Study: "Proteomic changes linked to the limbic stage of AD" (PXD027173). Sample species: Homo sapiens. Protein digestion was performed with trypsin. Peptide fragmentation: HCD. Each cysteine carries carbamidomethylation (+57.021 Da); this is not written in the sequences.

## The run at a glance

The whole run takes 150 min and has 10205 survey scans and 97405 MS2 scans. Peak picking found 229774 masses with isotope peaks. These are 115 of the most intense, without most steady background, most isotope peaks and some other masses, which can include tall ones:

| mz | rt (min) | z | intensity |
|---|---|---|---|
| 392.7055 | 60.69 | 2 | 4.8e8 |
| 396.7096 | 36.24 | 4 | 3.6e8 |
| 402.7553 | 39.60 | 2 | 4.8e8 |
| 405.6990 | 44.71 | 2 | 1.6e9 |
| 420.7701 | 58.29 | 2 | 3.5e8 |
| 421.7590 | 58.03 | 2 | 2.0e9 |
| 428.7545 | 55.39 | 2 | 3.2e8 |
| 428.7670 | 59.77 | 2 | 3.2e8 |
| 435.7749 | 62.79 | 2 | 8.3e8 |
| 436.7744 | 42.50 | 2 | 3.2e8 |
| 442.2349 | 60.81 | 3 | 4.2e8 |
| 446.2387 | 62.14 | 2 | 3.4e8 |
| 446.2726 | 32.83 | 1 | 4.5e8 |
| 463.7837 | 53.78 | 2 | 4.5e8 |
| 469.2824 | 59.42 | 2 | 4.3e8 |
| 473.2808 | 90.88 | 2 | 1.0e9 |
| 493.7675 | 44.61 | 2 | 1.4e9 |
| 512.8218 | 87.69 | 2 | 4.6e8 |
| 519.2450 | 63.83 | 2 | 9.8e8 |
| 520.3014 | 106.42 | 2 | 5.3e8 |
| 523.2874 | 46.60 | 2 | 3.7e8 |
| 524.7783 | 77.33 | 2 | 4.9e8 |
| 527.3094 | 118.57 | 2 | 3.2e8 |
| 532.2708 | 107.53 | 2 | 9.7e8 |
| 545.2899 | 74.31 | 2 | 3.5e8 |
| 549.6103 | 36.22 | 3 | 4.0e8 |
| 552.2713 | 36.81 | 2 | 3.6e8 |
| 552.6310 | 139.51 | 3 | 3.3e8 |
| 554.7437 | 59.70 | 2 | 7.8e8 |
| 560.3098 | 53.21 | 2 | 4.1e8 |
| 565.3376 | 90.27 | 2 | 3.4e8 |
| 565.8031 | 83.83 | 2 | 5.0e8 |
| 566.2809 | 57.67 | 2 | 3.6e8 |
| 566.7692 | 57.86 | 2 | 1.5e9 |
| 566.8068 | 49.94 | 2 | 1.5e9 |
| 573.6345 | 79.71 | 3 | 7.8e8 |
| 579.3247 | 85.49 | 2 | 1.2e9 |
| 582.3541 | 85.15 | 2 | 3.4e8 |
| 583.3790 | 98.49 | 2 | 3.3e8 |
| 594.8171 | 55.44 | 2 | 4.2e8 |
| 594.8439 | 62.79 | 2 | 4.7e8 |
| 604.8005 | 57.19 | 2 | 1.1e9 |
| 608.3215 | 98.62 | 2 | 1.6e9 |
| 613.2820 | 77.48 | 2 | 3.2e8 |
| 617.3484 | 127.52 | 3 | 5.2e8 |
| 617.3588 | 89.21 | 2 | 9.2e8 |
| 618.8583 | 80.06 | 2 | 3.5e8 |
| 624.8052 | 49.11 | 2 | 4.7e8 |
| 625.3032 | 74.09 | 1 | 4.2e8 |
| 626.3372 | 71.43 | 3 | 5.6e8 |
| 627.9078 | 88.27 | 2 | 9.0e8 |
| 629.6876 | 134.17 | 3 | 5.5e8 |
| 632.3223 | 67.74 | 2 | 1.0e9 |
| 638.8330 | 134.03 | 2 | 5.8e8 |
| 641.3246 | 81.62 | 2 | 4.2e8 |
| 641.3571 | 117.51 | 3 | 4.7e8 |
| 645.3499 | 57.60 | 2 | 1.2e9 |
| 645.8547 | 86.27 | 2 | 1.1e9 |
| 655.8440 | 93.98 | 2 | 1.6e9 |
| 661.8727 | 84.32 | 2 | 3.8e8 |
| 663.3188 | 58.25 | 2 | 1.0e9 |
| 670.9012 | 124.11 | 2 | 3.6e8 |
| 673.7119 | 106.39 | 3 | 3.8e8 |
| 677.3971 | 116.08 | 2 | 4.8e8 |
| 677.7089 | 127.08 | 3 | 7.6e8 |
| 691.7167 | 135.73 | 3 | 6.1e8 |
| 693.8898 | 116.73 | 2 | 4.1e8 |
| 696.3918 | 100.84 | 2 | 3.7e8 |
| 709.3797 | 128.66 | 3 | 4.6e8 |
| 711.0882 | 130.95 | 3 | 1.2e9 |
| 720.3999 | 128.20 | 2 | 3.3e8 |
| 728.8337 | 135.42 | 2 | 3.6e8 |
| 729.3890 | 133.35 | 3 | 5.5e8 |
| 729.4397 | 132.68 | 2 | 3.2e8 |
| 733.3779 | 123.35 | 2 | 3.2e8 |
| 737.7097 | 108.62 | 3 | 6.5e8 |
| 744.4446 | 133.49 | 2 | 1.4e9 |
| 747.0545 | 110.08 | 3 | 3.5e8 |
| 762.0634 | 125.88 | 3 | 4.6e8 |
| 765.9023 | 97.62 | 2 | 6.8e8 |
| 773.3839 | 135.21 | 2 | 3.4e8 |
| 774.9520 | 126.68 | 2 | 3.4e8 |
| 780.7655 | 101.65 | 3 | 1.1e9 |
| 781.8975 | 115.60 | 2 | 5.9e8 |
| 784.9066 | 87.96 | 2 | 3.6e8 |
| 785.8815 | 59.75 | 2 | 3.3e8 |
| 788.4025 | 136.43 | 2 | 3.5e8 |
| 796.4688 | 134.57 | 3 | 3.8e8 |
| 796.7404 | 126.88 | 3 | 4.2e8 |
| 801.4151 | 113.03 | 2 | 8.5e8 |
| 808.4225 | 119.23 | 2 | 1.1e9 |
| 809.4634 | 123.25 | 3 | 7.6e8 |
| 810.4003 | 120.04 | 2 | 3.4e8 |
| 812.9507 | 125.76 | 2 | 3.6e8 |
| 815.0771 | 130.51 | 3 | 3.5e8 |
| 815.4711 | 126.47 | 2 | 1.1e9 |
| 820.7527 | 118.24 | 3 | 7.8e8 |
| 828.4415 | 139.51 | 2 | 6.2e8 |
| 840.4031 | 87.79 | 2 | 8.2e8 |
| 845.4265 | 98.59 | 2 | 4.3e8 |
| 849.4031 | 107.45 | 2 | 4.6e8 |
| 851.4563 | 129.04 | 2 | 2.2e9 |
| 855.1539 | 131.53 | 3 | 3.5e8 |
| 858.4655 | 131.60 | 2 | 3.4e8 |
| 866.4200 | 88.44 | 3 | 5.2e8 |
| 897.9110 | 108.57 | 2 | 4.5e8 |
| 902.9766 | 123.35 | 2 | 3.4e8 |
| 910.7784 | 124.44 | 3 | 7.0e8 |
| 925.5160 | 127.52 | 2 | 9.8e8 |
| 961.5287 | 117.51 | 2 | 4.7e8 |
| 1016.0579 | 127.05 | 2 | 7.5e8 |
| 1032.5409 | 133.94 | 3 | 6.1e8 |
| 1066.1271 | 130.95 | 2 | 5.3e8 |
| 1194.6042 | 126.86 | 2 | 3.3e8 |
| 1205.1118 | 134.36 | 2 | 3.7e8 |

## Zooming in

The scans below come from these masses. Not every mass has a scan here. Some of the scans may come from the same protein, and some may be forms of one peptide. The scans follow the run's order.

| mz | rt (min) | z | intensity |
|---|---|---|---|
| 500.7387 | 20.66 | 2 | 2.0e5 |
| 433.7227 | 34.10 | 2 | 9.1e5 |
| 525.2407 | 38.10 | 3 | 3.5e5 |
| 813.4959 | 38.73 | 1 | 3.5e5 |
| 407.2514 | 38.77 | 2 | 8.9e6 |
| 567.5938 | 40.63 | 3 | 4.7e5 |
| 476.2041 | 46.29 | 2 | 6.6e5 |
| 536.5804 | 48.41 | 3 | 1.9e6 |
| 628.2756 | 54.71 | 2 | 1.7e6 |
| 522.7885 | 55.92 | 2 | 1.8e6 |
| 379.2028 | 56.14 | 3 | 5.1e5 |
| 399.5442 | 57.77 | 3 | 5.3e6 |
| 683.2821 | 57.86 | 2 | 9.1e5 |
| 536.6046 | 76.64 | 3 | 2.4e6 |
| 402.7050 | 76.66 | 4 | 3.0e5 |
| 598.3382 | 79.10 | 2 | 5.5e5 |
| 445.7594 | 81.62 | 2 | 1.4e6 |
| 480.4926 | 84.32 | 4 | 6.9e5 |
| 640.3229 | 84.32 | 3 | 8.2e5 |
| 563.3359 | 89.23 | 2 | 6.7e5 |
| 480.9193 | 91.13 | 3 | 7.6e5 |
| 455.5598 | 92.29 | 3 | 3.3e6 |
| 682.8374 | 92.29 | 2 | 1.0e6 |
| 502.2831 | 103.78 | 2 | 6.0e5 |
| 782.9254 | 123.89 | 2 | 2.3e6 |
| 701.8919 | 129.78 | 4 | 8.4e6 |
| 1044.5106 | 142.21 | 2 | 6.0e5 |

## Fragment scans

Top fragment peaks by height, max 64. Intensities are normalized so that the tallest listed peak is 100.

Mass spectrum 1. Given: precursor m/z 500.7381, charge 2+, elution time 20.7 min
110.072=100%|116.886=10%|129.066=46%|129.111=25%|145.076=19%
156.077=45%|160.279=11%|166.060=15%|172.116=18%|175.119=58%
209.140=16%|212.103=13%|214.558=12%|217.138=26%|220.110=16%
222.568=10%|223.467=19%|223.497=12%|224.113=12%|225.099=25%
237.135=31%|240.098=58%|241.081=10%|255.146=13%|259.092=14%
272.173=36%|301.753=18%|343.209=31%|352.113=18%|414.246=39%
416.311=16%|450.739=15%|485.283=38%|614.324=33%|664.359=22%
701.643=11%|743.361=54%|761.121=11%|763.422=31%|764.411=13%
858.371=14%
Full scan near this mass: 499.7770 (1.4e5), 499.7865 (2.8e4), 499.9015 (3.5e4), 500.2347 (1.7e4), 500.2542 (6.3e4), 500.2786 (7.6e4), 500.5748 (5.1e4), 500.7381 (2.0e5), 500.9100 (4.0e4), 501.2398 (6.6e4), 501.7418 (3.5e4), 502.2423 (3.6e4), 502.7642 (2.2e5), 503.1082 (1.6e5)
Best hit: EQEEAAAPR
Posterior probability: 99%
From: Exocyst complex component 8 (EXOC8, Q8IYI6)
Marked peaks:
175.12  y1
272.17  y2
343.21  y3
414.25  y4
485.28  y5
614.32  y6
743.36  y7
255.15  y2-NH3
240.10  b2-H2O
241.08  b2-NH3

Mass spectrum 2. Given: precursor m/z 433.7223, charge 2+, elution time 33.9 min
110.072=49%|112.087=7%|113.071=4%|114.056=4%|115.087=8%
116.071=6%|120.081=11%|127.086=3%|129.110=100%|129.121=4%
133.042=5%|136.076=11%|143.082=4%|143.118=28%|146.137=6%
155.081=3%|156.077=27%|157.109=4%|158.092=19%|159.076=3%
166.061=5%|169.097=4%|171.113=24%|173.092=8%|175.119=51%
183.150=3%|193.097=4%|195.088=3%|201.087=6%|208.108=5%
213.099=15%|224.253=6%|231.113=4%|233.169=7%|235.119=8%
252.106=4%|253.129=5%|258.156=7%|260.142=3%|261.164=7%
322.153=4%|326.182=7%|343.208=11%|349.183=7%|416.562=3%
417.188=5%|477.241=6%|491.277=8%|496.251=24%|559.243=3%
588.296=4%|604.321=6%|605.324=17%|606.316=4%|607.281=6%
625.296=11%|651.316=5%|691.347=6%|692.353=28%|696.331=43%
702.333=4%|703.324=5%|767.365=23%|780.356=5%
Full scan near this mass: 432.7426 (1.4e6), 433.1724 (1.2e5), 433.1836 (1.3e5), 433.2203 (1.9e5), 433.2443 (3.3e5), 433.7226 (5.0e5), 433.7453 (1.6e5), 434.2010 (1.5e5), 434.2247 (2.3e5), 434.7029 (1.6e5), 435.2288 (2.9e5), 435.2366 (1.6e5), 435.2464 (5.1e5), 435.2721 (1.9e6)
Best hit: VAAEFSSR
Posterior probability: 99%
From: Vacuolar protein sorting-associated protein 52 homolog (VPS52, Q8N1B4)
Marked peaks:
175.12  y1
349.18  y3
496.25  y4
625.30  y5
696.33  y6
767.37  y7
171.11  b2
157.11  y1-H2O
158.09  y1-NH3
607.28  y5-H2O
143.12  a2
112.09  immonium R-NH3
120.08  immonium F

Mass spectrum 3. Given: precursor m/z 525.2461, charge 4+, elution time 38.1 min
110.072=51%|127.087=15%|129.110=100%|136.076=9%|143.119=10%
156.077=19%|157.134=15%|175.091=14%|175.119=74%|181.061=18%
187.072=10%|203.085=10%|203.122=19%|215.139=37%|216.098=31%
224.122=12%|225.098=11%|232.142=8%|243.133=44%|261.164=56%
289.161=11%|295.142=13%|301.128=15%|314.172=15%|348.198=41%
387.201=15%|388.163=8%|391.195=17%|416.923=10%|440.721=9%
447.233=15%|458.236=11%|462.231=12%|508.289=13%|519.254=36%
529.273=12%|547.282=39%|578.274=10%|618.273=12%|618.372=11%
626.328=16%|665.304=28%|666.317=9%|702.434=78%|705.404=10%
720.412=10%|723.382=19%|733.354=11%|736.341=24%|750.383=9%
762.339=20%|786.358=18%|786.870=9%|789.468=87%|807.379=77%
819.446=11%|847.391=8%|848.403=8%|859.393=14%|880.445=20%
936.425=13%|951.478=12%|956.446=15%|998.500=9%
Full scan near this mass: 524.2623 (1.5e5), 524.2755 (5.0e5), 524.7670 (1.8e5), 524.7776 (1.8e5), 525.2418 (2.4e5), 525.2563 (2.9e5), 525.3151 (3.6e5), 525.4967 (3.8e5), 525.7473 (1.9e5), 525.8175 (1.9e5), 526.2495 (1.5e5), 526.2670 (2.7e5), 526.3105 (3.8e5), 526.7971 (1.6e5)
Best hit: unidentified

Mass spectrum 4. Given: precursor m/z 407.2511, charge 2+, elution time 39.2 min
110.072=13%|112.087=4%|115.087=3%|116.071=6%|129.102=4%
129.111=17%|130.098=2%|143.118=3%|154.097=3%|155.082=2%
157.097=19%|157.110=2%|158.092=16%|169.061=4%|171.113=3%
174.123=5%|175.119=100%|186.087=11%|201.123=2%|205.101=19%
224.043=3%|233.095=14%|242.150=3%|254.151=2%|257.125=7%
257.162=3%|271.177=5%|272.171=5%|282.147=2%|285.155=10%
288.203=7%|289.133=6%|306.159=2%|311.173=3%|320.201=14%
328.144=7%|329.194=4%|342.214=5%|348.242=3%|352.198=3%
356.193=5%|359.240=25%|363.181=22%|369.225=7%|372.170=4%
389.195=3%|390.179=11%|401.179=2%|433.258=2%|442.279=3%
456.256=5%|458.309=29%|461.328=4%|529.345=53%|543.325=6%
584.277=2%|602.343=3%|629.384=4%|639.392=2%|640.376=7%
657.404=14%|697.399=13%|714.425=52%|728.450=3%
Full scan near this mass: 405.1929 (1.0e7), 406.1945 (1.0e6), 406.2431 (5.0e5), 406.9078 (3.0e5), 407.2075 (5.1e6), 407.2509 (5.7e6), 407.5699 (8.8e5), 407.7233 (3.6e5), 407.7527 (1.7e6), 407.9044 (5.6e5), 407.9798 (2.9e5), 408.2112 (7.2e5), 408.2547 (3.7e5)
Best hit: VGQAVALR
Posterior probability: 99%
From: C-terminal-binding protein 1 (CTBP1, Q13363)
Marked peaks:
175.12  y1
288.20  y2
359.24  y3
458.31  y4
529.35  y5
657.40  y6
714.43  y7
157.10  b2
285.16  b3
356.19  b4
157.11  y1-H2O
158.09  y1-NH3
271.18  y2-NH3
342.21  y3-NH3
640.38  y6-NH3
697.40  y7-NH3
129.10  a2
257.16  a3
143.12  AV-CO internal
171.11  AV internal
186.09  GQ internal
242.15  AVA internal
257.13  GQA internal
112.09  immonium R-NH3

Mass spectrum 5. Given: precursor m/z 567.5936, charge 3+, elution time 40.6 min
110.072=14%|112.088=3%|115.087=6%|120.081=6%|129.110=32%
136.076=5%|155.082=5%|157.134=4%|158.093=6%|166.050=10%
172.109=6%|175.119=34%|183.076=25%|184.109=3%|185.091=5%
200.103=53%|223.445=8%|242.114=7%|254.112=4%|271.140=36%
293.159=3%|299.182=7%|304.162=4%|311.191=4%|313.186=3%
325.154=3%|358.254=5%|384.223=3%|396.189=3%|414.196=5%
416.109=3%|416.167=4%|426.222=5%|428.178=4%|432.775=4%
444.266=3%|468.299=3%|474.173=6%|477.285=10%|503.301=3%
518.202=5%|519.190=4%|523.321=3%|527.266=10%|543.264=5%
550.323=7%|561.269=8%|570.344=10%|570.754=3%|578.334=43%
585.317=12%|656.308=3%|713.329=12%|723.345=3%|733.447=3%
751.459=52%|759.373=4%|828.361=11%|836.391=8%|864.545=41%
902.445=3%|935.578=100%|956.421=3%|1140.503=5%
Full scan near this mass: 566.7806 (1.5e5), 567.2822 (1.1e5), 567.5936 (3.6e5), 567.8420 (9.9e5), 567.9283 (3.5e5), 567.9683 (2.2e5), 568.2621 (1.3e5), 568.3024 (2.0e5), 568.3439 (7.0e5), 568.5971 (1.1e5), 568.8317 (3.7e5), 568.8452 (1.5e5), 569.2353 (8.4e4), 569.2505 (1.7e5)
Best hit: PGSTAFPSQDGETGGHR
Posterior probability: 99%
From: Pleckstrin homology domain-containing family A member 6 (PLEKHA6, Q9Y2H5)
Marked peaks:
175.12  y1
426.22  y4
527.27  y5
656.31  y6
713.33  y7
828.36  y8
956.42  y9
1140.50  y11
570.75  y11++
155.08  b2
242.11  b3
414.20  b5
561.27  b6
158.09  y1-NH3
325.15  b4-H2O
396.19  b5-H2O
543.26  b6-H2O
428.18  PSQD internal
110.07  immonium H
112.09  immonium R-NH3
120.08  immonium F

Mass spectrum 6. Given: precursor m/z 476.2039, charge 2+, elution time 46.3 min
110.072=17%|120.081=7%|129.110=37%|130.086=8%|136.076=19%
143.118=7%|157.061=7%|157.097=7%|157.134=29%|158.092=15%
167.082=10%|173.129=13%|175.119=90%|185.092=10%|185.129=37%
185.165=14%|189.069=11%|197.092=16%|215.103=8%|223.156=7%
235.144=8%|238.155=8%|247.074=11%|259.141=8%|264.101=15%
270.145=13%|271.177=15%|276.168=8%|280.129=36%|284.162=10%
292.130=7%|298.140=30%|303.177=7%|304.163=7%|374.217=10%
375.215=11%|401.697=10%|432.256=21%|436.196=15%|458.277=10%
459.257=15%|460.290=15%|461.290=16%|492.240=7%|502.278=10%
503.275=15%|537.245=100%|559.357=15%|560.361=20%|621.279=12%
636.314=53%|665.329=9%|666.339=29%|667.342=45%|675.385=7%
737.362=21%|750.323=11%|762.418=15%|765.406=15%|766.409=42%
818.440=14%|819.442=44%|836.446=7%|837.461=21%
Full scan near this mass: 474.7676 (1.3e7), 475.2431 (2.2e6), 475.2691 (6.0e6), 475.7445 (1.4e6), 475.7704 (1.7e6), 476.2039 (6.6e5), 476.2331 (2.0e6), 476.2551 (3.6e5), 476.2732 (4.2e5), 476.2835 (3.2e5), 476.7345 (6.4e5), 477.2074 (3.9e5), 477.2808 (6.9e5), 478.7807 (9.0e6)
Best hit: NSEEMWR
Posterior probability: 90%
From: Exocyst complex component 8 (EXOC8, Q8IYI6)
Marked peaks:
175.12  y1
492.24  y3
621.28  y4
750.32  y5
158.09  y1-NH3

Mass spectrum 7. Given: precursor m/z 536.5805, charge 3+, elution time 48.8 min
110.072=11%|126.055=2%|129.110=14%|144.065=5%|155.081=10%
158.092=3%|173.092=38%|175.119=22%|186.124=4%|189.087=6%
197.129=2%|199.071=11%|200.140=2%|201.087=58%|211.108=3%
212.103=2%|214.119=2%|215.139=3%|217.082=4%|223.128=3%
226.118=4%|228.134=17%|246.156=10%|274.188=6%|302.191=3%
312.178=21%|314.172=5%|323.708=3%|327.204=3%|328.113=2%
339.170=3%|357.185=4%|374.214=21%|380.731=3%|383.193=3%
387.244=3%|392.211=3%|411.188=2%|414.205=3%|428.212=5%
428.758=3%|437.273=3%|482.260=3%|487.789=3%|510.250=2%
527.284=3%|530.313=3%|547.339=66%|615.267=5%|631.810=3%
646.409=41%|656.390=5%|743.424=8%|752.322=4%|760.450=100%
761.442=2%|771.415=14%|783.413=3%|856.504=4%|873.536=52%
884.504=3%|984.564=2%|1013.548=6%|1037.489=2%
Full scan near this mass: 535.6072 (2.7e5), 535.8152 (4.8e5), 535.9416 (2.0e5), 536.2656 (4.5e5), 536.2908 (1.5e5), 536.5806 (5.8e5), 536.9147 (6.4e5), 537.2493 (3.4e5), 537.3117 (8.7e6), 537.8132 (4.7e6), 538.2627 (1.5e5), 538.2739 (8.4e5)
Best hit: DTEPQTALHGMDHR
Posterior probability: 90%
From: IQ motif and SEC7 domain-containing protein 1 (IQSEC1, Q6DN90)
Marked peaks:
175.12  y1
312.18  y2
615.27  y5
752.32  y6
1037.49  y9
631.81  y11++
217.08  b2
158.09  y1-NH3
510.25  y9-H2O++
199.07  b2-H2O
328.11  b3-H2O
189.09  a2
110.07  immonium H

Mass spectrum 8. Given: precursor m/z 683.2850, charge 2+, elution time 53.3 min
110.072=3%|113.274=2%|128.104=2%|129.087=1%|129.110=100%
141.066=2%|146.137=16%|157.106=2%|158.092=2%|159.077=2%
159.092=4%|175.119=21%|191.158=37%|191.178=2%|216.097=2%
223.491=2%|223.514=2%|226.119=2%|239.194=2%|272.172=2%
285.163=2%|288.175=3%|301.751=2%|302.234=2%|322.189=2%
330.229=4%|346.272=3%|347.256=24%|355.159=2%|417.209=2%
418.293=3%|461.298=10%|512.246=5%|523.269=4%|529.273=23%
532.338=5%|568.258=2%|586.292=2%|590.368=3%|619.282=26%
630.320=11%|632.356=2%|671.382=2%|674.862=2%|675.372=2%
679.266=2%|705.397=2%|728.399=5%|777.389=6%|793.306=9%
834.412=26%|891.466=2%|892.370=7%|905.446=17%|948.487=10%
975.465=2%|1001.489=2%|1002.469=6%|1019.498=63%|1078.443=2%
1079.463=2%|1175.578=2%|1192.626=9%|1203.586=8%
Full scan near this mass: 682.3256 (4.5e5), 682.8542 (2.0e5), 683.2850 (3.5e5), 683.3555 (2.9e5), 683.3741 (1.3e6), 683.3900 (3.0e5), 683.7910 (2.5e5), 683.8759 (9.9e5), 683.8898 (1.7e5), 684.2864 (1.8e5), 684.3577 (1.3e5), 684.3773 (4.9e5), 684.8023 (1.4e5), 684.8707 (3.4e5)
Best hit: ASEWVNCSCPR
Posterior probability: 75%
From: Leucine--tRNA ligase, mitochondrial (LARS2, Q15031), if the peptide is right
Marked peaks:
175.12  y1
272.17  y2
679.27  y5
793.31  y6
892.37  y7
1078.44  y8
159.08  b2
158.09  y1-NH3
141.07  b2-H2O
159.09  immonium W

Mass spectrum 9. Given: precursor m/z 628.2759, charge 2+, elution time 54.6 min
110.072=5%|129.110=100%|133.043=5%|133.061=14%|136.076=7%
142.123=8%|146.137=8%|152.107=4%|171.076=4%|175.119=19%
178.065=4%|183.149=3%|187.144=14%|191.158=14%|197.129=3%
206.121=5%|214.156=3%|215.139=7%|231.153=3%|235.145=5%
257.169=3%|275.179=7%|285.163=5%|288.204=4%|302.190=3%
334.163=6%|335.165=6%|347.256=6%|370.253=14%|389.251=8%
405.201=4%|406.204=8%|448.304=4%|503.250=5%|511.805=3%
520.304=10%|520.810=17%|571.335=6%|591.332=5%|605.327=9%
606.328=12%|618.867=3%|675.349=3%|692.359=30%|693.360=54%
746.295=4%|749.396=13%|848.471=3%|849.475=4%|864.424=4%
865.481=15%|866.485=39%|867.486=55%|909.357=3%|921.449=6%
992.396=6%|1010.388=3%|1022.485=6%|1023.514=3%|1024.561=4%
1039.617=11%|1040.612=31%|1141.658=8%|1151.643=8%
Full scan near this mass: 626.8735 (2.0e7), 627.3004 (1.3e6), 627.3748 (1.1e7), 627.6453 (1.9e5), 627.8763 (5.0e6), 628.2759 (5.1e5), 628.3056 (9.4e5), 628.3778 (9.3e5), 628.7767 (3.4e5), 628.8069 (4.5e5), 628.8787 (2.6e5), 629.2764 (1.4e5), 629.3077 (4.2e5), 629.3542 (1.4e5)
Best hit: VYCGHEYTIN
Posterior probability: 45%
From: Hydroxyacylglutathione hydrolase, mitochondrial (HAGH, Q16775), if the peptide is right
Marked peaks:
133.06  y1
746.30  b6
909.36  b7
1010.39  b8
992.40  b8-H2O
235.15  a2
110.07  immonium H
133.04  immonium C(cam)
136.08  immonium Y

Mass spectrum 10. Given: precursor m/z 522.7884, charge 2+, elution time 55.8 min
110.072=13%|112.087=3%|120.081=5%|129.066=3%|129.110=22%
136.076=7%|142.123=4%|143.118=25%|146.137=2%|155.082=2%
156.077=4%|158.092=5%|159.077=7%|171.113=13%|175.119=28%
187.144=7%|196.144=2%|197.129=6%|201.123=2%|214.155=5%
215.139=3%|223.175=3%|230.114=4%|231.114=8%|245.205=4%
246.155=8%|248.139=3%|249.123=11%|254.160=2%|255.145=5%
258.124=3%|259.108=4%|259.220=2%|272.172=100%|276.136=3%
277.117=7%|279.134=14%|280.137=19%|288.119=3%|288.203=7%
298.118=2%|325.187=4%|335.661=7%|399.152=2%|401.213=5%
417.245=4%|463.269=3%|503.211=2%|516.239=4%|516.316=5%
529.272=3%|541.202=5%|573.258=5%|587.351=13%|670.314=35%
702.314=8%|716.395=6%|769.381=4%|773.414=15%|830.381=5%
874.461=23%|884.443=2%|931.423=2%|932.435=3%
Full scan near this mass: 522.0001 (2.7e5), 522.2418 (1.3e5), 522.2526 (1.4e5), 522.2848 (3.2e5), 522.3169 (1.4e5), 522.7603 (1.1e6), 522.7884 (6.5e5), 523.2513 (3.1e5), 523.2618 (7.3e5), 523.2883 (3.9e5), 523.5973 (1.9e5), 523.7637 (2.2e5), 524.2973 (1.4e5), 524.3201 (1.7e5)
Best hit: AVTGEAVELR
Posterior probability: 99%
From: Prostamide/prostaglandin F synthase (PRXL2B, Q8TBF2)
Marked peaks:
175.12  y1
288.20  y2
417.25  y3
516.32  y4
587.35  y5
716.40  y6
773.41  y7
874.46  y8
171.11  b2
158.09  y1-NH3
143.12  a2
288.12  TGE internal
112.09  immonium R-NH3

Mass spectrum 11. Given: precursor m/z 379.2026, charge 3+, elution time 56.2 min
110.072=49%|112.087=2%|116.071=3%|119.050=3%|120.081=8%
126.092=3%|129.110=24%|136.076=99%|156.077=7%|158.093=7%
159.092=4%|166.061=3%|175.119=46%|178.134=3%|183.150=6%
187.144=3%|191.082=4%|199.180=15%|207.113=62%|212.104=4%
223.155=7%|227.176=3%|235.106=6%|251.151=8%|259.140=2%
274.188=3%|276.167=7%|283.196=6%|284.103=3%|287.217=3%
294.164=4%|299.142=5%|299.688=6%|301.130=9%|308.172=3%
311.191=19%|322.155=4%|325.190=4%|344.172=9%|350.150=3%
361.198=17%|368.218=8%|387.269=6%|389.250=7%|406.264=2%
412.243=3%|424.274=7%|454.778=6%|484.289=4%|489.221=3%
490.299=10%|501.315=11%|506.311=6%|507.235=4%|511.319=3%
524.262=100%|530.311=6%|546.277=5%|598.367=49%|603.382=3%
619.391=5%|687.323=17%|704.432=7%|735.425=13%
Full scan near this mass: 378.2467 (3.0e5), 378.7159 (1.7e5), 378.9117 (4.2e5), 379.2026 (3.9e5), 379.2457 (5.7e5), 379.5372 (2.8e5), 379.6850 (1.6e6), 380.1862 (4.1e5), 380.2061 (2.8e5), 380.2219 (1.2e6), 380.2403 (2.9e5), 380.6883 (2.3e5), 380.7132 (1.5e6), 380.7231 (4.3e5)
Best hit: MYHTITLTR
Posterior probability: 85%
From: C-terminal-binding protein 1 (CTBP1, Q13363) (or a close relative)
Marked peaks:
175.12  y1
276.17  y2
389.25  y3
490.30  y4
603.38  y5
704.43  y6
158.09  y1-NH3
259.14  y2-NH3
412.24  y7-H2O++
110.07  immonium H
112.09  immonium R-NH3
136.08  immonium Y

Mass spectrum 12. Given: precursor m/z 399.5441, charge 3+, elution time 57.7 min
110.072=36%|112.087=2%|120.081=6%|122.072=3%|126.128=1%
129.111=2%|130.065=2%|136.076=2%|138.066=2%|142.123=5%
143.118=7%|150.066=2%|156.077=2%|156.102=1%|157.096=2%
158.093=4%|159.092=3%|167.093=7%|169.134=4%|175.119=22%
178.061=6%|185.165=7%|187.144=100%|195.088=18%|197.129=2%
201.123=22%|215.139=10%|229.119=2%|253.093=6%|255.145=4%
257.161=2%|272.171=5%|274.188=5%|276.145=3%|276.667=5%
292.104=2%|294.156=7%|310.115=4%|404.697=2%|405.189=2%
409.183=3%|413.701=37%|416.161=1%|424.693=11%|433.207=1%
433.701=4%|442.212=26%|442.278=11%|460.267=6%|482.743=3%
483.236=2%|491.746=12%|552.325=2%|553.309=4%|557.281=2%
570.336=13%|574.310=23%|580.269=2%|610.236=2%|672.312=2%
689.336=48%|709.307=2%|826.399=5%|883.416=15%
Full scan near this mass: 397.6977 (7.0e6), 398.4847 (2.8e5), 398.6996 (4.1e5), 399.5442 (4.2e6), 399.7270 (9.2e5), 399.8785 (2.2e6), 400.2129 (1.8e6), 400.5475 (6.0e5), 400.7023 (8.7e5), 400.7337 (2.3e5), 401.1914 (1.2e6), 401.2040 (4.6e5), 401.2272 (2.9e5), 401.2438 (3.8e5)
Best hit: TLVGHDNWVR
Posterior probability: 99%
From: Platelet-activating factor acetylhydrolase IB subunit beta (PAFAH1B1, P43034)
Marked peaks:
175.12  y1
274.19  y2
460.27  y3
574.31  y4
689.34  y5
826.40  y6
413.70  y6++
883.42  y7
442.21  y7++
491.75  y8++
215.14  b2
158.09  y1-NH3
257.16  y2-NH3
557.28  y4-NH3
672.31  y5-NH3
404.70  y6-H2O++
405.19  y6-NH3++
433.21  y7-H2O++
433.70  y7-NH3++
482.74  y8-H2O++
483.24  y8-NH3++
197.13  b2-H2O
187.14  a2
157.10  VG internal
167.09  GH-CO internal
195.09  GH internal
253.09  HD internal
294.16  VGH internal
310.12  GHD internal
409.18  VGHD internal
110.07  immonium H
112.09  immonium R-NH3
159.09  immonium W

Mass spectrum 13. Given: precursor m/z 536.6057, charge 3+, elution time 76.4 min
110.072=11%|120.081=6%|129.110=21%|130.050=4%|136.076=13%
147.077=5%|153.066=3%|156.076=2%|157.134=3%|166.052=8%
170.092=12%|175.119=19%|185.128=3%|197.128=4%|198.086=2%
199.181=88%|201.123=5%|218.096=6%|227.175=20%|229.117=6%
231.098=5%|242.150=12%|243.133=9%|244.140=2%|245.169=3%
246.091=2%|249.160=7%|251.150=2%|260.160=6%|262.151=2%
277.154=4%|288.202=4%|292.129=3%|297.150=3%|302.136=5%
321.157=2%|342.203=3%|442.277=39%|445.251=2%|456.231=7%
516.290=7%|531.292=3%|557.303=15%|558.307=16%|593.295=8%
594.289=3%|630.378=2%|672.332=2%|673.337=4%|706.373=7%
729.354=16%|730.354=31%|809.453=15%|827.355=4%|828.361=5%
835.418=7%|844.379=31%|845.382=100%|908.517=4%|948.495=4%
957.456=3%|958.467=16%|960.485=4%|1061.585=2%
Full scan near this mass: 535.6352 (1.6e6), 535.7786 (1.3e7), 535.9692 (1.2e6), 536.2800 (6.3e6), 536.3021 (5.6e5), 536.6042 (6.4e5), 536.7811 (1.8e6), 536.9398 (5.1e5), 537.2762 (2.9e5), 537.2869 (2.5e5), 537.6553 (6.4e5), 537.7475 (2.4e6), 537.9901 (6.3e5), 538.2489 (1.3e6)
Best hit: NMTEALLELHGHSR
Posterior probability: 99%
From: Coronin-2B (CORO2B, Q9UQ03)
Marked peaks:
175.12  y1
262.15  y2
456.23  y4
593.30  y5
297.15  y5++
706.37  y6
835.42  y7
948.50  y8
1061.59  y9
531.29  y9++
246.09  b2
244.14  y2-H2O
558.31  y10-NH3++
218.10  a2
110.07  immonium H
Likely interfering peptide: LLDGDDGPLR (2+, m/z 535.78): b2 227.18, y2 288.20, b3 342.20, y4 442.28, y5 557.30, y6 672.33, y7 729.35, y8 844.38

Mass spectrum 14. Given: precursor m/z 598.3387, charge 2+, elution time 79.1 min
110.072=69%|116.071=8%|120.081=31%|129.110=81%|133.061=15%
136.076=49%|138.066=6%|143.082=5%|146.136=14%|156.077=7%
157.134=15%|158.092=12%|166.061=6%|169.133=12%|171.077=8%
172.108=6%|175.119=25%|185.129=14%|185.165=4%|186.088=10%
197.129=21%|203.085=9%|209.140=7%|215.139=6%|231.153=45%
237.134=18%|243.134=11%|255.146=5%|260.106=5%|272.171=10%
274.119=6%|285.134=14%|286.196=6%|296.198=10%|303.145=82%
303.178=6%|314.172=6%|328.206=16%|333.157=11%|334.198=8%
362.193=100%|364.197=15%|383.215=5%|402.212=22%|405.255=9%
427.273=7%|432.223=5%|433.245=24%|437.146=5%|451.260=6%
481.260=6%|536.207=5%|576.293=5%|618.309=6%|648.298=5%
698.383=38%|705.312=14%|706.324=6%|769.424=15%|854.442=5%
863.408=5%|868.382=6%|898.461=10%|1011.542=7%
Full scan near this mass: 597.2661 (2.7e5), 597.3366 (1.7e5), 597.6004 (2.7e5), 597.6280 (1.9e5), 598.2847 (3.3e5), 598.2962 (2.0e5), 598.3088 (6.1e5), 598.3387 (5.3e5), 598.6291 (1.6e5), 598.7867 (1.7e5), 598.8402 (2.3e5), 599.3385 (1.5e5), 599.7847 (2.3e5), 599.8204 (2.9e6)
Best hit: AILEAPVTEPR
Posterior probability: 90%
From: Vacuolar protein sorting-associated protein 52 homolog (VPS52, Q8N1B4)
Marked peaks:
175.12  y1
272.17  y2
698.38  y6
769.42  y7
898.46  y8
1011.54  y9
185.13  b2
158.09  y1-NH3
255.15  y2-NH3
157.13  a2

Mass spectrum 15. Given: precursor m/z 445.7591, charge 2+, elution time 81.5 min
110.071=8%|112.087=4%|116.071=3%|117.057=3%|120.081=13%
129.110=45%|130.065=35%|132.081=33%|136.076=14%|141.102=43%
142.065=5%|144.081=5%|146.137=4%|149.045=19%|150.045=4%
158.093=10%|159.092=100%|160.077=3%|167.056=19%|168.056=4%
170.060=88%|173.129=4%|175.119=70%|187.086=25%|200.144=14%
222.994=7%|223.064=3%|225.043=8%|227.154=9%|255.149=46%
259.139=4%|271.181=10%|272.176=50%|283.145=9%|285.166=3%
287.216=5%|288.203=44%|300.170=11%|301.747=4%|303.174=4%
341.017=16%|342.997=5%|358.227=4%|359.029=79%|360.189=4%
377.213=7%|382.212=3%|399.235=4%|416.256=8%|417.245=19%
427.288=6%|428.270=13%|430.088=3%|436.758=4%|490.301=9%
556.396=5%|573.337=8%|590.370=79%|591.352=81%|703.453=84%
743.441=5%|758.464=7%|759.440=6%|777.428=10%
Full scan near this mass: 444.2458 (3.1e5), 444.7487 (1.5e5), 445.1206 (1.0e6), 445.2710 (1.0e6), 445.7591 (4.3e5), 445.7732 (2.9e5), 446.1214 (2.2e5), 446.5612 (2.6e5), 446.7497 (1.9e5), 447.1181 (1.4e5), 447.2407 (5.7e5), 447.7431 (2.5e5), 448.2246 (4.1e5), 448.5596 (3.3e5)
Best hit: LWTLTTR
Posterior probability: 85%
From: Leucine--tRNA ligase, mitochondrial (LARS2, Q15031)
Marked peaks:
175.12  y1
377.21  y3
490.30  y4
591.35  y5
777.43  y6
300.17  b2
158.09  y1-NH3
259.14  y2-NH3
360.19  y3-NH3
573.34  y5-H2O
272.18  a2
436.76  p-H2O++
112.09  immonium R-NH3
159.09  immonium W

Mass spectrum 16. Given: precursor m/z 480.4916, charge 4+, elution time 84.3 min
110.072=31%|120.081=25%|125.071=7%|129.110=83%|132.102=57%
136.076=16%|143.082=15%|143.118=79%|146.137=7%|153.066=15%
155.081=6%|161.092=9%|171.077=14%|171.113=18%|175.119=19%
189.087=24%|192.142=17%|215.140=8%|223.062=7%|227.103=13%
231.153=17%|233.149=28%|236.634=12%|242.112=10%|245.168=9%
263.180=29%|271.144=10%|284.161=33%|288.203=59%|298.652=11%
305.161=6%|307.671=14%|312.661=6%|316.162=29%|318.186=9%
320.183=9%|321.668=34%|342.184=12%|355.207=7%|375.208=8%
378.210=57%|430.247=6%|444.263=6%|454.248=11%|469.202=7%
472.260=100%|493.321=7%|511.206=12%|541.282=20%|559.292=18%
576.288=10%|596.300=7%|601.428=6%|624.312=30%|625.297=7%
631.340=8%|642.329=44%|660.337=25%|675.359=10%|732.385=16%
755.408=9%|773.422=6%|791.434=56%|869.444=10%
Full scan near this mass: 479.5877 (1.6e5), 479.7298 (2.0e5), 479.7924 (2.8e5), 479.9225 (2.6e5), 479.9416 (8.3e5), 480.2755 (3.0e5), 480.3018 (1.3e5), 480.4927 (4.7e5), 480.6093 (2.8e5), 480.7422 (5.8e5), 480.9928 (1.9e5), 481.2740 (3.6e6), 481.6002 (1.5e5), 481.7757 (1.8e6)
Best hit: CVHGGLSPEIHTLDDIR
Posterior probability: 85%
From: Serine/threonine-protein phosphatase 2B catalytic subunit beta isoform (PPP3CB, P16298)
Marked peaks:
175.12  y1
288.20  y2
631.34  y5
732.39  y6
869.44  y7
511.21  b5
596.30  y10-NH3++
110.07  immonium H

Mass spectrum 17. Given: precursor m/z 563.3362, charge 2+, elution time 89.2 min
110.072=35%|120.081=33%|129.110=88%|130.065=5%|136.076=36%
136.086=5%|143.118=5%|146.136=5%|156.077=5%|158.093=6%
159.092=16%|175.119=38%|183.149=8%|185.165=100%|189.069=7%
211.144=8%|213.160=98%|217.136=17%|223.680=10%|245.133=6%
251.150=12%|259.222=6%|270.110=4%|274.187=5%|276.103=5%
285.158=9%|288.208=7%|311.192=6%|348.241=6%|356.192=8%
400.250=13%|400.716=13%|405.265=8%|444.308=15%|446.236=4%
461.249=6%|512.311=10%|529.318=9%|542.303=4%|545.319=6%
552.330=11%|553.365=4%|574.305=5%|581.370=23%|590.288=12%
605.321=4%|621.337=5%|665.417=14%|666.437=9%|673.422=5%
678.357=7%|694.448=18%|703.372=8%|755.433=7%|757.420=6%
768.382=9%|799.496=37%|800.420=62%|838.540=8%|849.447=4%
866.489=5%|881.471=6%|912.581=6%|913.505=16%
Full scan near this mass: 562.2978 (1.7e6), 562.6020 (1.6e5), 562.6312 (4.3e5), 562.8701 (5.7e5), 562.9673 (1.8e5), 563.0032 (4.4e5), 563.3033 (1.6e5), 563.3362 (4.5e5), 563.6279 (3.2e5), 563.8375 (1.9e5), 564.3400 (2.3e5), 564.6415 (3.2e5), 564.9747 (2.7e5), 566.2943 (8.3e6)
Best hit: LVIPLEQTGR
Posterior probability: 99%
From: Coronin-2B (CORO2B, Q9UQ03)
Marked peaks:
175.12  y1
461.25  y4
590.29  y5
703.37  y6
800.42  y7
400.72  y7++
913.51  y8
213.16  b2
665.42  b6
158.09  y1-NH3
185.17  a2

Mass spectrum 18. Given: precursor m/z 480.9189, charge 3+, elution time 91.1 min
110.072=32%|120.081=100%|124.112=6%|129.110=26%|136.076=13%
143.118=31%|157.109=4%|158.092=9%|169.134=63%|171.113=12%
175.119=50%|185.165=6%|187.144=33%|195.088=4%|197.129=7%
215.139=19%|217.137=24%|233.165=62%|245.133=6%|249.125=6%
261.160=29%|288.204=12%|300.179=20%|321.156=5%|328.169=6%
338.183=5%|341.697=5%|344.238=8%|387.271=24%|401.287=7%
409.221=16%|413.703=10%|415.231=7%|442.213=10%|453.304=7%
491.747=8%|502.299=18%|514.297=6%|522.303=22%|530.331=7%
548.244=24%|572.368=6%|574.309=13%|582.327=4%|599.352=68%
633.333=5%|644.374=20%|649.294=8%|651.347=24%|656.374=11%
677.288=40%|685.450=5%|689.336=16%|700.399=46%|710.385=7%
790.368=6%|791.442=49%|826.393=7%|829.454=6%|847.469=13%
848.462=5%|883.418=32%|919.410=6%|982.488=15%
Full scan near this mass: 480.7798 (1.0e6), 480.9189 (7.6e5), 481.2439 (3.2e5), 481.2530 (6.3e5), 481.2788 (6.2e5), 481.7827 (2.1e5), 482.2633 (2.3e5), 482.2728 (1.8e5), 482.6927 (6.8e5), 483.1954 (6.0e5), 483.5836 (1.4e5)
Against scan 12, the neutral mass is about 244.12 Da heavier. Shared peaks include that scan's y1, y4, y5, y6, y6++, y7, y7++ and y8++.
Best hit: LMTLVGHDNWVR
Posterior probability: 99%
From: Platelet-activating factor acetylhydrolase IB subunit beta (PAFAH1B1, P43034)
Marked peaks:
175.12  y1
574.31  y4
689.34  y5
826.39  y6
413.70  y6++
883.42  y7
442.21  y7++
982.49  y8
491.75  y8++
245.13  b2
157.11  y1-H2O
158.09  y1-NH3
328.17  b3-H2O
217.14  a2
110.07  immonium H

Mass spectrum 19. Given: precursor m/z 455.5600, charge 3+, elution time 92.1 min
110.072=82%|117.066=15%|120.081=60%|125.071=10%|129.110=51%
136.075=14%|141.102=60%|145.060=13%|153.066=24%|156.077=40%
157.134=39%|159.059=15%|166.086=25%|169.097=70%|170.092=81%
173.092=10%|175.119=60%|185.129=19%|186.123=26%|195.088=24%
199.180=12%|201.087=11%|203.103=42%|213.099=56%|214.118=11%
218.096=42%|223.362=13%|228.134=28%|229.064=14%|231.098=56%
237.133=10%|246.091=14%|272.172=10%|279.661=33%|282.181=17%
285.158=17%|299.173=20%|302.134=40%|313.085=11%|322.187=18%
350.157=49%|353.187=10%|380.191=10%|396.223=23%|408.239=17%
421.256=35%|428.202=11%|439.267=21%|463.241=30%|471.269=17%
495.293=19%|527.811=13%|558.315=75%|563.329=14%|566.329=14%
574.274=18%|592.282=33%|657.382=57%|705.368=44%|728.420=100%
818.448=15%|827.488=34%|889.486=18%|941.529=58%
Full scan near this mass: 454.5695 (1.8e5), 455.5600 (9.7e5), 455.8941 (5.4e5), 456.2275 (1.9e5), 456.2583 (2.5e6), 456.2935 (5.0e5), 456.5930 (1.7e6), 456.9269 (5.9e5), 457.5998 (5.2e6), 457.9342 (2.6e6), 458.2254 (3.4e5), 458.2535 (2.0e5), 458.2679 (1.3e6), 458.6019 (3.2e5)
Relative to scan 13, this peptide measures about 243.14 Da lighter. The peaks in common include scan 13's b2. Shifted by that mass: that scan's y4 to 213.10 (y2 here), y5 to 350.16 (y3 here), y6 to 463.24 (y4 here), y7 to 592.28 (y5 here), y8 to 705.37 (y6 here).
Best hit: NMTEALLELHGH
Posterior probability: 99%
From: Coronin-2B (CORO2B, Q9UQ03)
Marked peaks:
156.08  y1
213.10  y2
350.16  y3
463.24  y4
592.28  y5
705.37  y6
353.19  y6++
818.45  y7
889.49  y8
246.09  b2
195.09  y2-H2O
574.27  y5-H2O
229.06  b2-NH3
218.10  a2
302.13  TEA internal
380.19  ELH internal
110.07  immonium H

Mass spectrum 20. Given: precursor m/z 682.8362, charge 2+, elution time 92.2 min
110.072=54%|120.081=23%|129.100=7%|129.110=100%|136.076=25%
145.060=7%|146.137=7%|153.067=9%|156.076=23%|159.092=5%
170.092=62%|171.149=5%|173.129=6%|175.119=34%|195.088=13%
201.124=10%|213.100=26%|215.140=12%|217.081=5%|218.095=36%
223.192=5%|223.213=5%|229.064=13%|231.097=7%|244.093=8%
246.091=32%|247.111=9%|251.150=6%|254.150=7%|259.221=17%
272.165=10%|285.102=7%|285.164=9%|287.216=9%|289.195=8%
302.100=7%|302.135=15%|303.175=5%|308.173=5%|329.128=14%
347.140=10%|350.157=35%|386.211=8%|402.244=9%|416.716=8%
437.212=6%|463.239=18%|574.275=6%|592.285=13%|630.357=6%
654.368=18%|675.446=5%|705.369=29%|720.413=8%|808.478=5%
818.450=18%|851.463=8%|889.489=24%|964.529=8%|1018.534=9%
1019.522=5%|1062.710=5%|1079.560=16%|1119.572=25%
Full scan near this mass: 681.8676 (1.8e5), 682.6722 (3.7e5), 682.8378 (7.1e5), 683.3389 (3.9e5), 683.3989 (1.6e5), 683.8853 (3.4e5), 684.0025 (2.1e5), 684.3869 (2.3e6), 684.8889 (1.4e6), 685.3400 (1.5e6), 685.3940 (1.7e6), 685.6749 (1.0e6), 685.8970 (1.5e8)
Same neutral mass as scan 19, in a different charge state and at about the same time. Recurring here: that scan's y1, y2, y3, y4, y5, y6, y7 and y8.
Best hit: NMTEALLELHGH
Posterior probability: 99%
From: Coronin-2B (CORO2B, Q9UQ03)
Marked peaks:
156.08  y1
213.10  y2
350.16  y3
463.24  y4
592.29  y5
705.37  y6
818.45  y7
889.49  y8
1018.53  y9
1119.57  y10
246.09  b2
347.14  b3
195.09  y2-H2O
574.28  y5-H2O
229.06  b2-NH3
329.13  b3-H2O
218.10  a2
302.14  TEA internal
308.17  LHG internal
437.21  ELHG internal
110.07  immonium H

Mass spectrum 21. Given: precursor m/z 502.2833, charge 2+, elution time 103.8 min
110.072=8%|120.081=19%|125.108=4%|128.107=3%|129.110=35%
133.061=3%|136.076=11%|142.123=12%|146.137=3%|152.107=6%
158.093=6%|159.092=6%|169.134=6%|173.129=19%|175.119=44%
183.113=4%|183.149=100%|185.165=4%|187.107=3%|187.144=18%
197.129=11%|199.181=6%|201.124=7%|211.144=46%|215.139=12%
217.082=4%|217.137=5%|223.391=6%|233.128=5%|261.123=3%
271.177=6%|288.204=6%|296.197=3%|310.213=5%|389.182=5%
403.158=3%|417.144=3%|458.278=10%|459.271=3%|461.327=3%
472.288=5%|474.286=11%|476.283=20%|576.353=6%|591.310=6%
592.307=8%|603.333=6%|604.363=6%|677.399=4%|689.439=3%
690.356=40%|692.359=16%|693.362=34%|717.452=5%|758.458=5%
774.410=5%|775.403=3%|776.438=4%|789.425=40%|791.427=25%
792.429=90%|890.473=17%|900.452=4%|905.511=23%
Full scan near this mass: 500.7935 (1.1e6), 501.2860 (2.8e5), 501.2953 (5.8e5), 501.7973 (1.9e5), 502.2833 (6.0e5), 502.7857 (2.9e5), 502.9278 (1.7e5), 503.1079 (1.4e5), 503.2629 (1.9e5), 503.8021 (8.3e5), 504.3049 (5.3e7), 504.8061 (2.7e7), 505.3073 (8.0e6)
Best hit: LTVSEWLR
Posterior probability: 99%
From: CDGSH iron-sulfur domain-containing protein 2 (CISD2, Q8N5K1)
Marked peaks:
175.12  y1
288.20  y2
474.29  y3
690.36  y5
789.43  y6
890.47  y7
215.14  b2
158.09  y1-NH3
271.18  y2-NH3
197.13  b2-H2O
296.20  b3-H2O
187.14  a2
403.16  SEW internal
159.09  immonium W

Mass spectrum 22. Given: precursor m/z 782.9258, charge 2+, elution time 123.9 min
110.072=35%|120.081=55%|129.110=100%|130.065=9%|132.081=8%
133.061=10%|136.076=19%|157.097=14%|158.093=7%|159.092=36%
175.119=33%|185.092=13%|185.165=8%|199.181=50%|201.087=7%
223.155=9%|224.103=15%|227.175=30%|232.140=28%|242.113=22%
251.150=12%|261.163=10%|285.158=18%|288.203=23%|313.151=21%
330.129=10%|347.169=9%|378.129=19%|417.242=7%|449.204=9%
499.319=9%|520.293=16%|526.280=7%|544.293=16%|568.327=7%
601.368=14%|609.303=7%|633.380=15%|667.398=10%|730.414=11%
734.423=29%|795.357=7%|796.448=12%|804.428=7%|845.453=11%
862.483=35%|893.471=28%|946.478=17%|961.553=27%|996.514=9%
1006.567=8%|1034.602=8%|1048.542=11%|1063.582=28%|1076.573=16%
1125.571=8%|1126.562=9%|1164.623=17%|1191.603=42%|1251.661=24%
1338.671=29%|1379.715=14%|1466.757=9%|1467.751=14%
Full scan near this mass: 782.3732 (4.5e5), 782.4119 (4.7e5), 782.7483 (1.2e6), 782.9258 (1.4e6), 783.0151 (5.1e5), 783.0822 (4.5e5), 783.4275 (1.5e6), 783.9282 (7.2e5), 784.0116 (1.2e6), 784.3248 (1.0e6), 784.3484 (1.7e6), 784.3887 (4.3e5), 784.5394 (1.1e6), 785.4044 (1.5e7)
Best hit: LLFVHGHFYYIR
Posterior probability: 90%
From: Phospholipid-transporting ATPase IF (ATP11B, Q9Y2G3)
Marked peaks:
175.12  y1
288.20  y2
1191.60  y9
1338.67  y10
227.18  b2
667.40  b6
158.09  y1-NH3
199.18  a2
110.07  immonium H
120.08  immonium F
136.08  immonium Y

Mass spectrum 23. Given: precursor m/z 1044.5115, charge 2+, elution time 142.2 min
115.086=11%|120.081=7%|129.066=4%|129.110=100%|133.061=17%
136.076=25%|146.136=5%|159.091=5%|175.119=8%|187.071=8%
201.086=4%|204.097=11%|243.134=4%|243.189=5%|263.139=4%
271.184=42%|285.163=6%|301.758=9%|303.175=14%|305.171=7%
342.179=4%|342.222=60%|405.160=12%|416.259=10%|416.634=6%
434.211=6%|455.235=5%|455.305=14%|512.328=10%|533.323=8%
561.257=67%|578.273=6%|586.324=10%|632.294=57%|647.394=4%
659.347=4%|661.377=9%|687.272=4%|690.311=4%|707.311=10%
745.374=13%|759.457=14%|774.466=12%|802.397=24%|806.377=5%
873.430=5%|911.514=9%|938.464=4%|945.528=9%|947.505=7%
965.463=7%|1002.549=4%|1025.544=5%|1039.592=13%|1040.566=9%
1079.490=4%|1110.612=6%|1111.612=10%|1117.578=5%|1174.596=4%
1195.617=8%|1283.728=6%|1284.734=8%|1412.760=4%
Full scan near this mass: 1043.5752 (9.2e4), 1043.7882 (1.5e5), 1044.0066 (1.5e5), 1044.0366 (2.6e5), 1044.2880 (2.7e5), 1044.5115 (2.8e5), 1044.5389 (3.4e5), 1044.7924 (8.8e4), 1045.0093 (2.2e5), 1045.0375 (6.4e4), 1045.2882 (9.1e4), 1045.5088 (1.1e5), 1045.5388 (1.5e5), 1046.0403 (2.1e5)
Best hit: no confident match

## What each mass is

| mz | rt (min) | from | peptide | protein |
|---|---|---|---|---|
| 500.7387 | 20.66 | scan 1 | EQEEAAAPR | EXOC8 |
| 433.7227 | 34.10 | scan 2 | VAAEFSSR | VPS52 |
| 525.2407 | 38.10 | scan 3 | no label | - |
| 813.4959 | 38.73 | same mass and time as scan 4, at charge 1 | VGQAVALR | CTBP1 |
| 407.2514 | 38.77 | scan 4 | VGQAVALR | CTBP1 |
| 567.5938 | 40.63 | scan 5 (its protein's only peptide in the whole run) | PGSTAFPSQDGETGGHR | PLEKHA6 (rests on one peptide) |
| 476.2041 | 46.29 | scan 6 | NSEEMWR | EXOC8 |
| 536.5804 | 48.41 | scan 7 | DTEPQTALHGMDHR | IQSEC1 |
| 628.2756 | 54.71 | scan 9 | VYCGHEYTIN (only a guess) | HAGH, if the peptide is right |
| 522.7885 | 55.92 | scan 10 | AVTGEAVELR | PRXL2B |
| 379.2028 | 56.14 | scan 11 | MYHTITLTR | CTBP1 (or a close relative) |
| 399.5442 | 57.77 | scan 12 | TLVGHDNWVR | PAFAH1B1 |
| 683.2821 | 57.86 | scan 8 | ASEWVNCSCPR (uncertain) | LARS2, if the peptide is right |
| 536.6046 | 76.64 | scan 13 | NMTEALLELHGHSR | CORO2B |
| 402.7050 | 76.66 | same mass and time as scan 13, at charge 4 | NMTEALLELHGHSR | CORO2B |
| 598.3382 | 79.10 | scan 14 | AILEAPVTEPR | VPS52 |
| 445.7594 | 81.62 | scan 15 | LWTLTTR | LARS2 |
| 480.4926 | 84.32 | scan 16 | CVHGGLSPEIHTLDDIR | PPP3CB |
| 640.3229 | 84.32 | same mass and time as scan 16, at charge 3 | CVHGGLSPEIHTLDDIR | PPP3CB |
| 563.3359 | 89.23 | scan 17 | LVIPLEQTGR | CORO2B |
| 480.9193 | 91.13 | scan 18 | LMTLVGHDNWVR | PAFAH1B1 |
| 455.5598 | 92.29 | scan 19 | NMTEALLELHGH | CORO2B |
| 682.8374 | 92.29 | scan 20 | NMTEALLELHGH | CORO2B |
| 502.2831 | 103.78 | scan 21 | LTVSEWLR | CISD2 |
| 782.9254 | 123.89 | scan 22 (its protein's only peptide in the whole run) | LLFVHGHFYYIR | ATP11B (rests on one peptide) |
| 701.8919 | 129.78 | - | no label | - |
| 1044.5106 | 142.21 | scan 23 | no label | - |

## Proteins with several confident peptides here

- Scans 1 and 6: 2 peptides of Exocyst complex component 8 (EXOC8, Q8IYI6). These scans cover residues 291-299 and 570-576 of its 725 residues.
- Scans 2 and 14: 2 peptides of Vacuolar protein sorting-associated protein 52 homolog (VPS52, Q8N1B4). These scans cover residues 184-194 and 550-557 of its 723 residues.
- Scans 4 and 11: 2 peptides of C-terminal-binding protein 1 (CTBP1, Q13363). These scans cover residues 75-83 and 185-192 of its 440 residues. 1 of the peptides could also come from a close relative.
- Scans 12 and 18: 2 peptides of Platelet-activating factor acetylhydrolase IB subunit beta (PAFAH1B1, P43034). These scans cover residues 331-342 of its 410 residues.
- Scans 13, 17, 19 and 20: 3 peptides of Coronin-2B (CORO2B, Q9UQ03). These scans cover residues 66-75 and 125-138 of its 480 residues.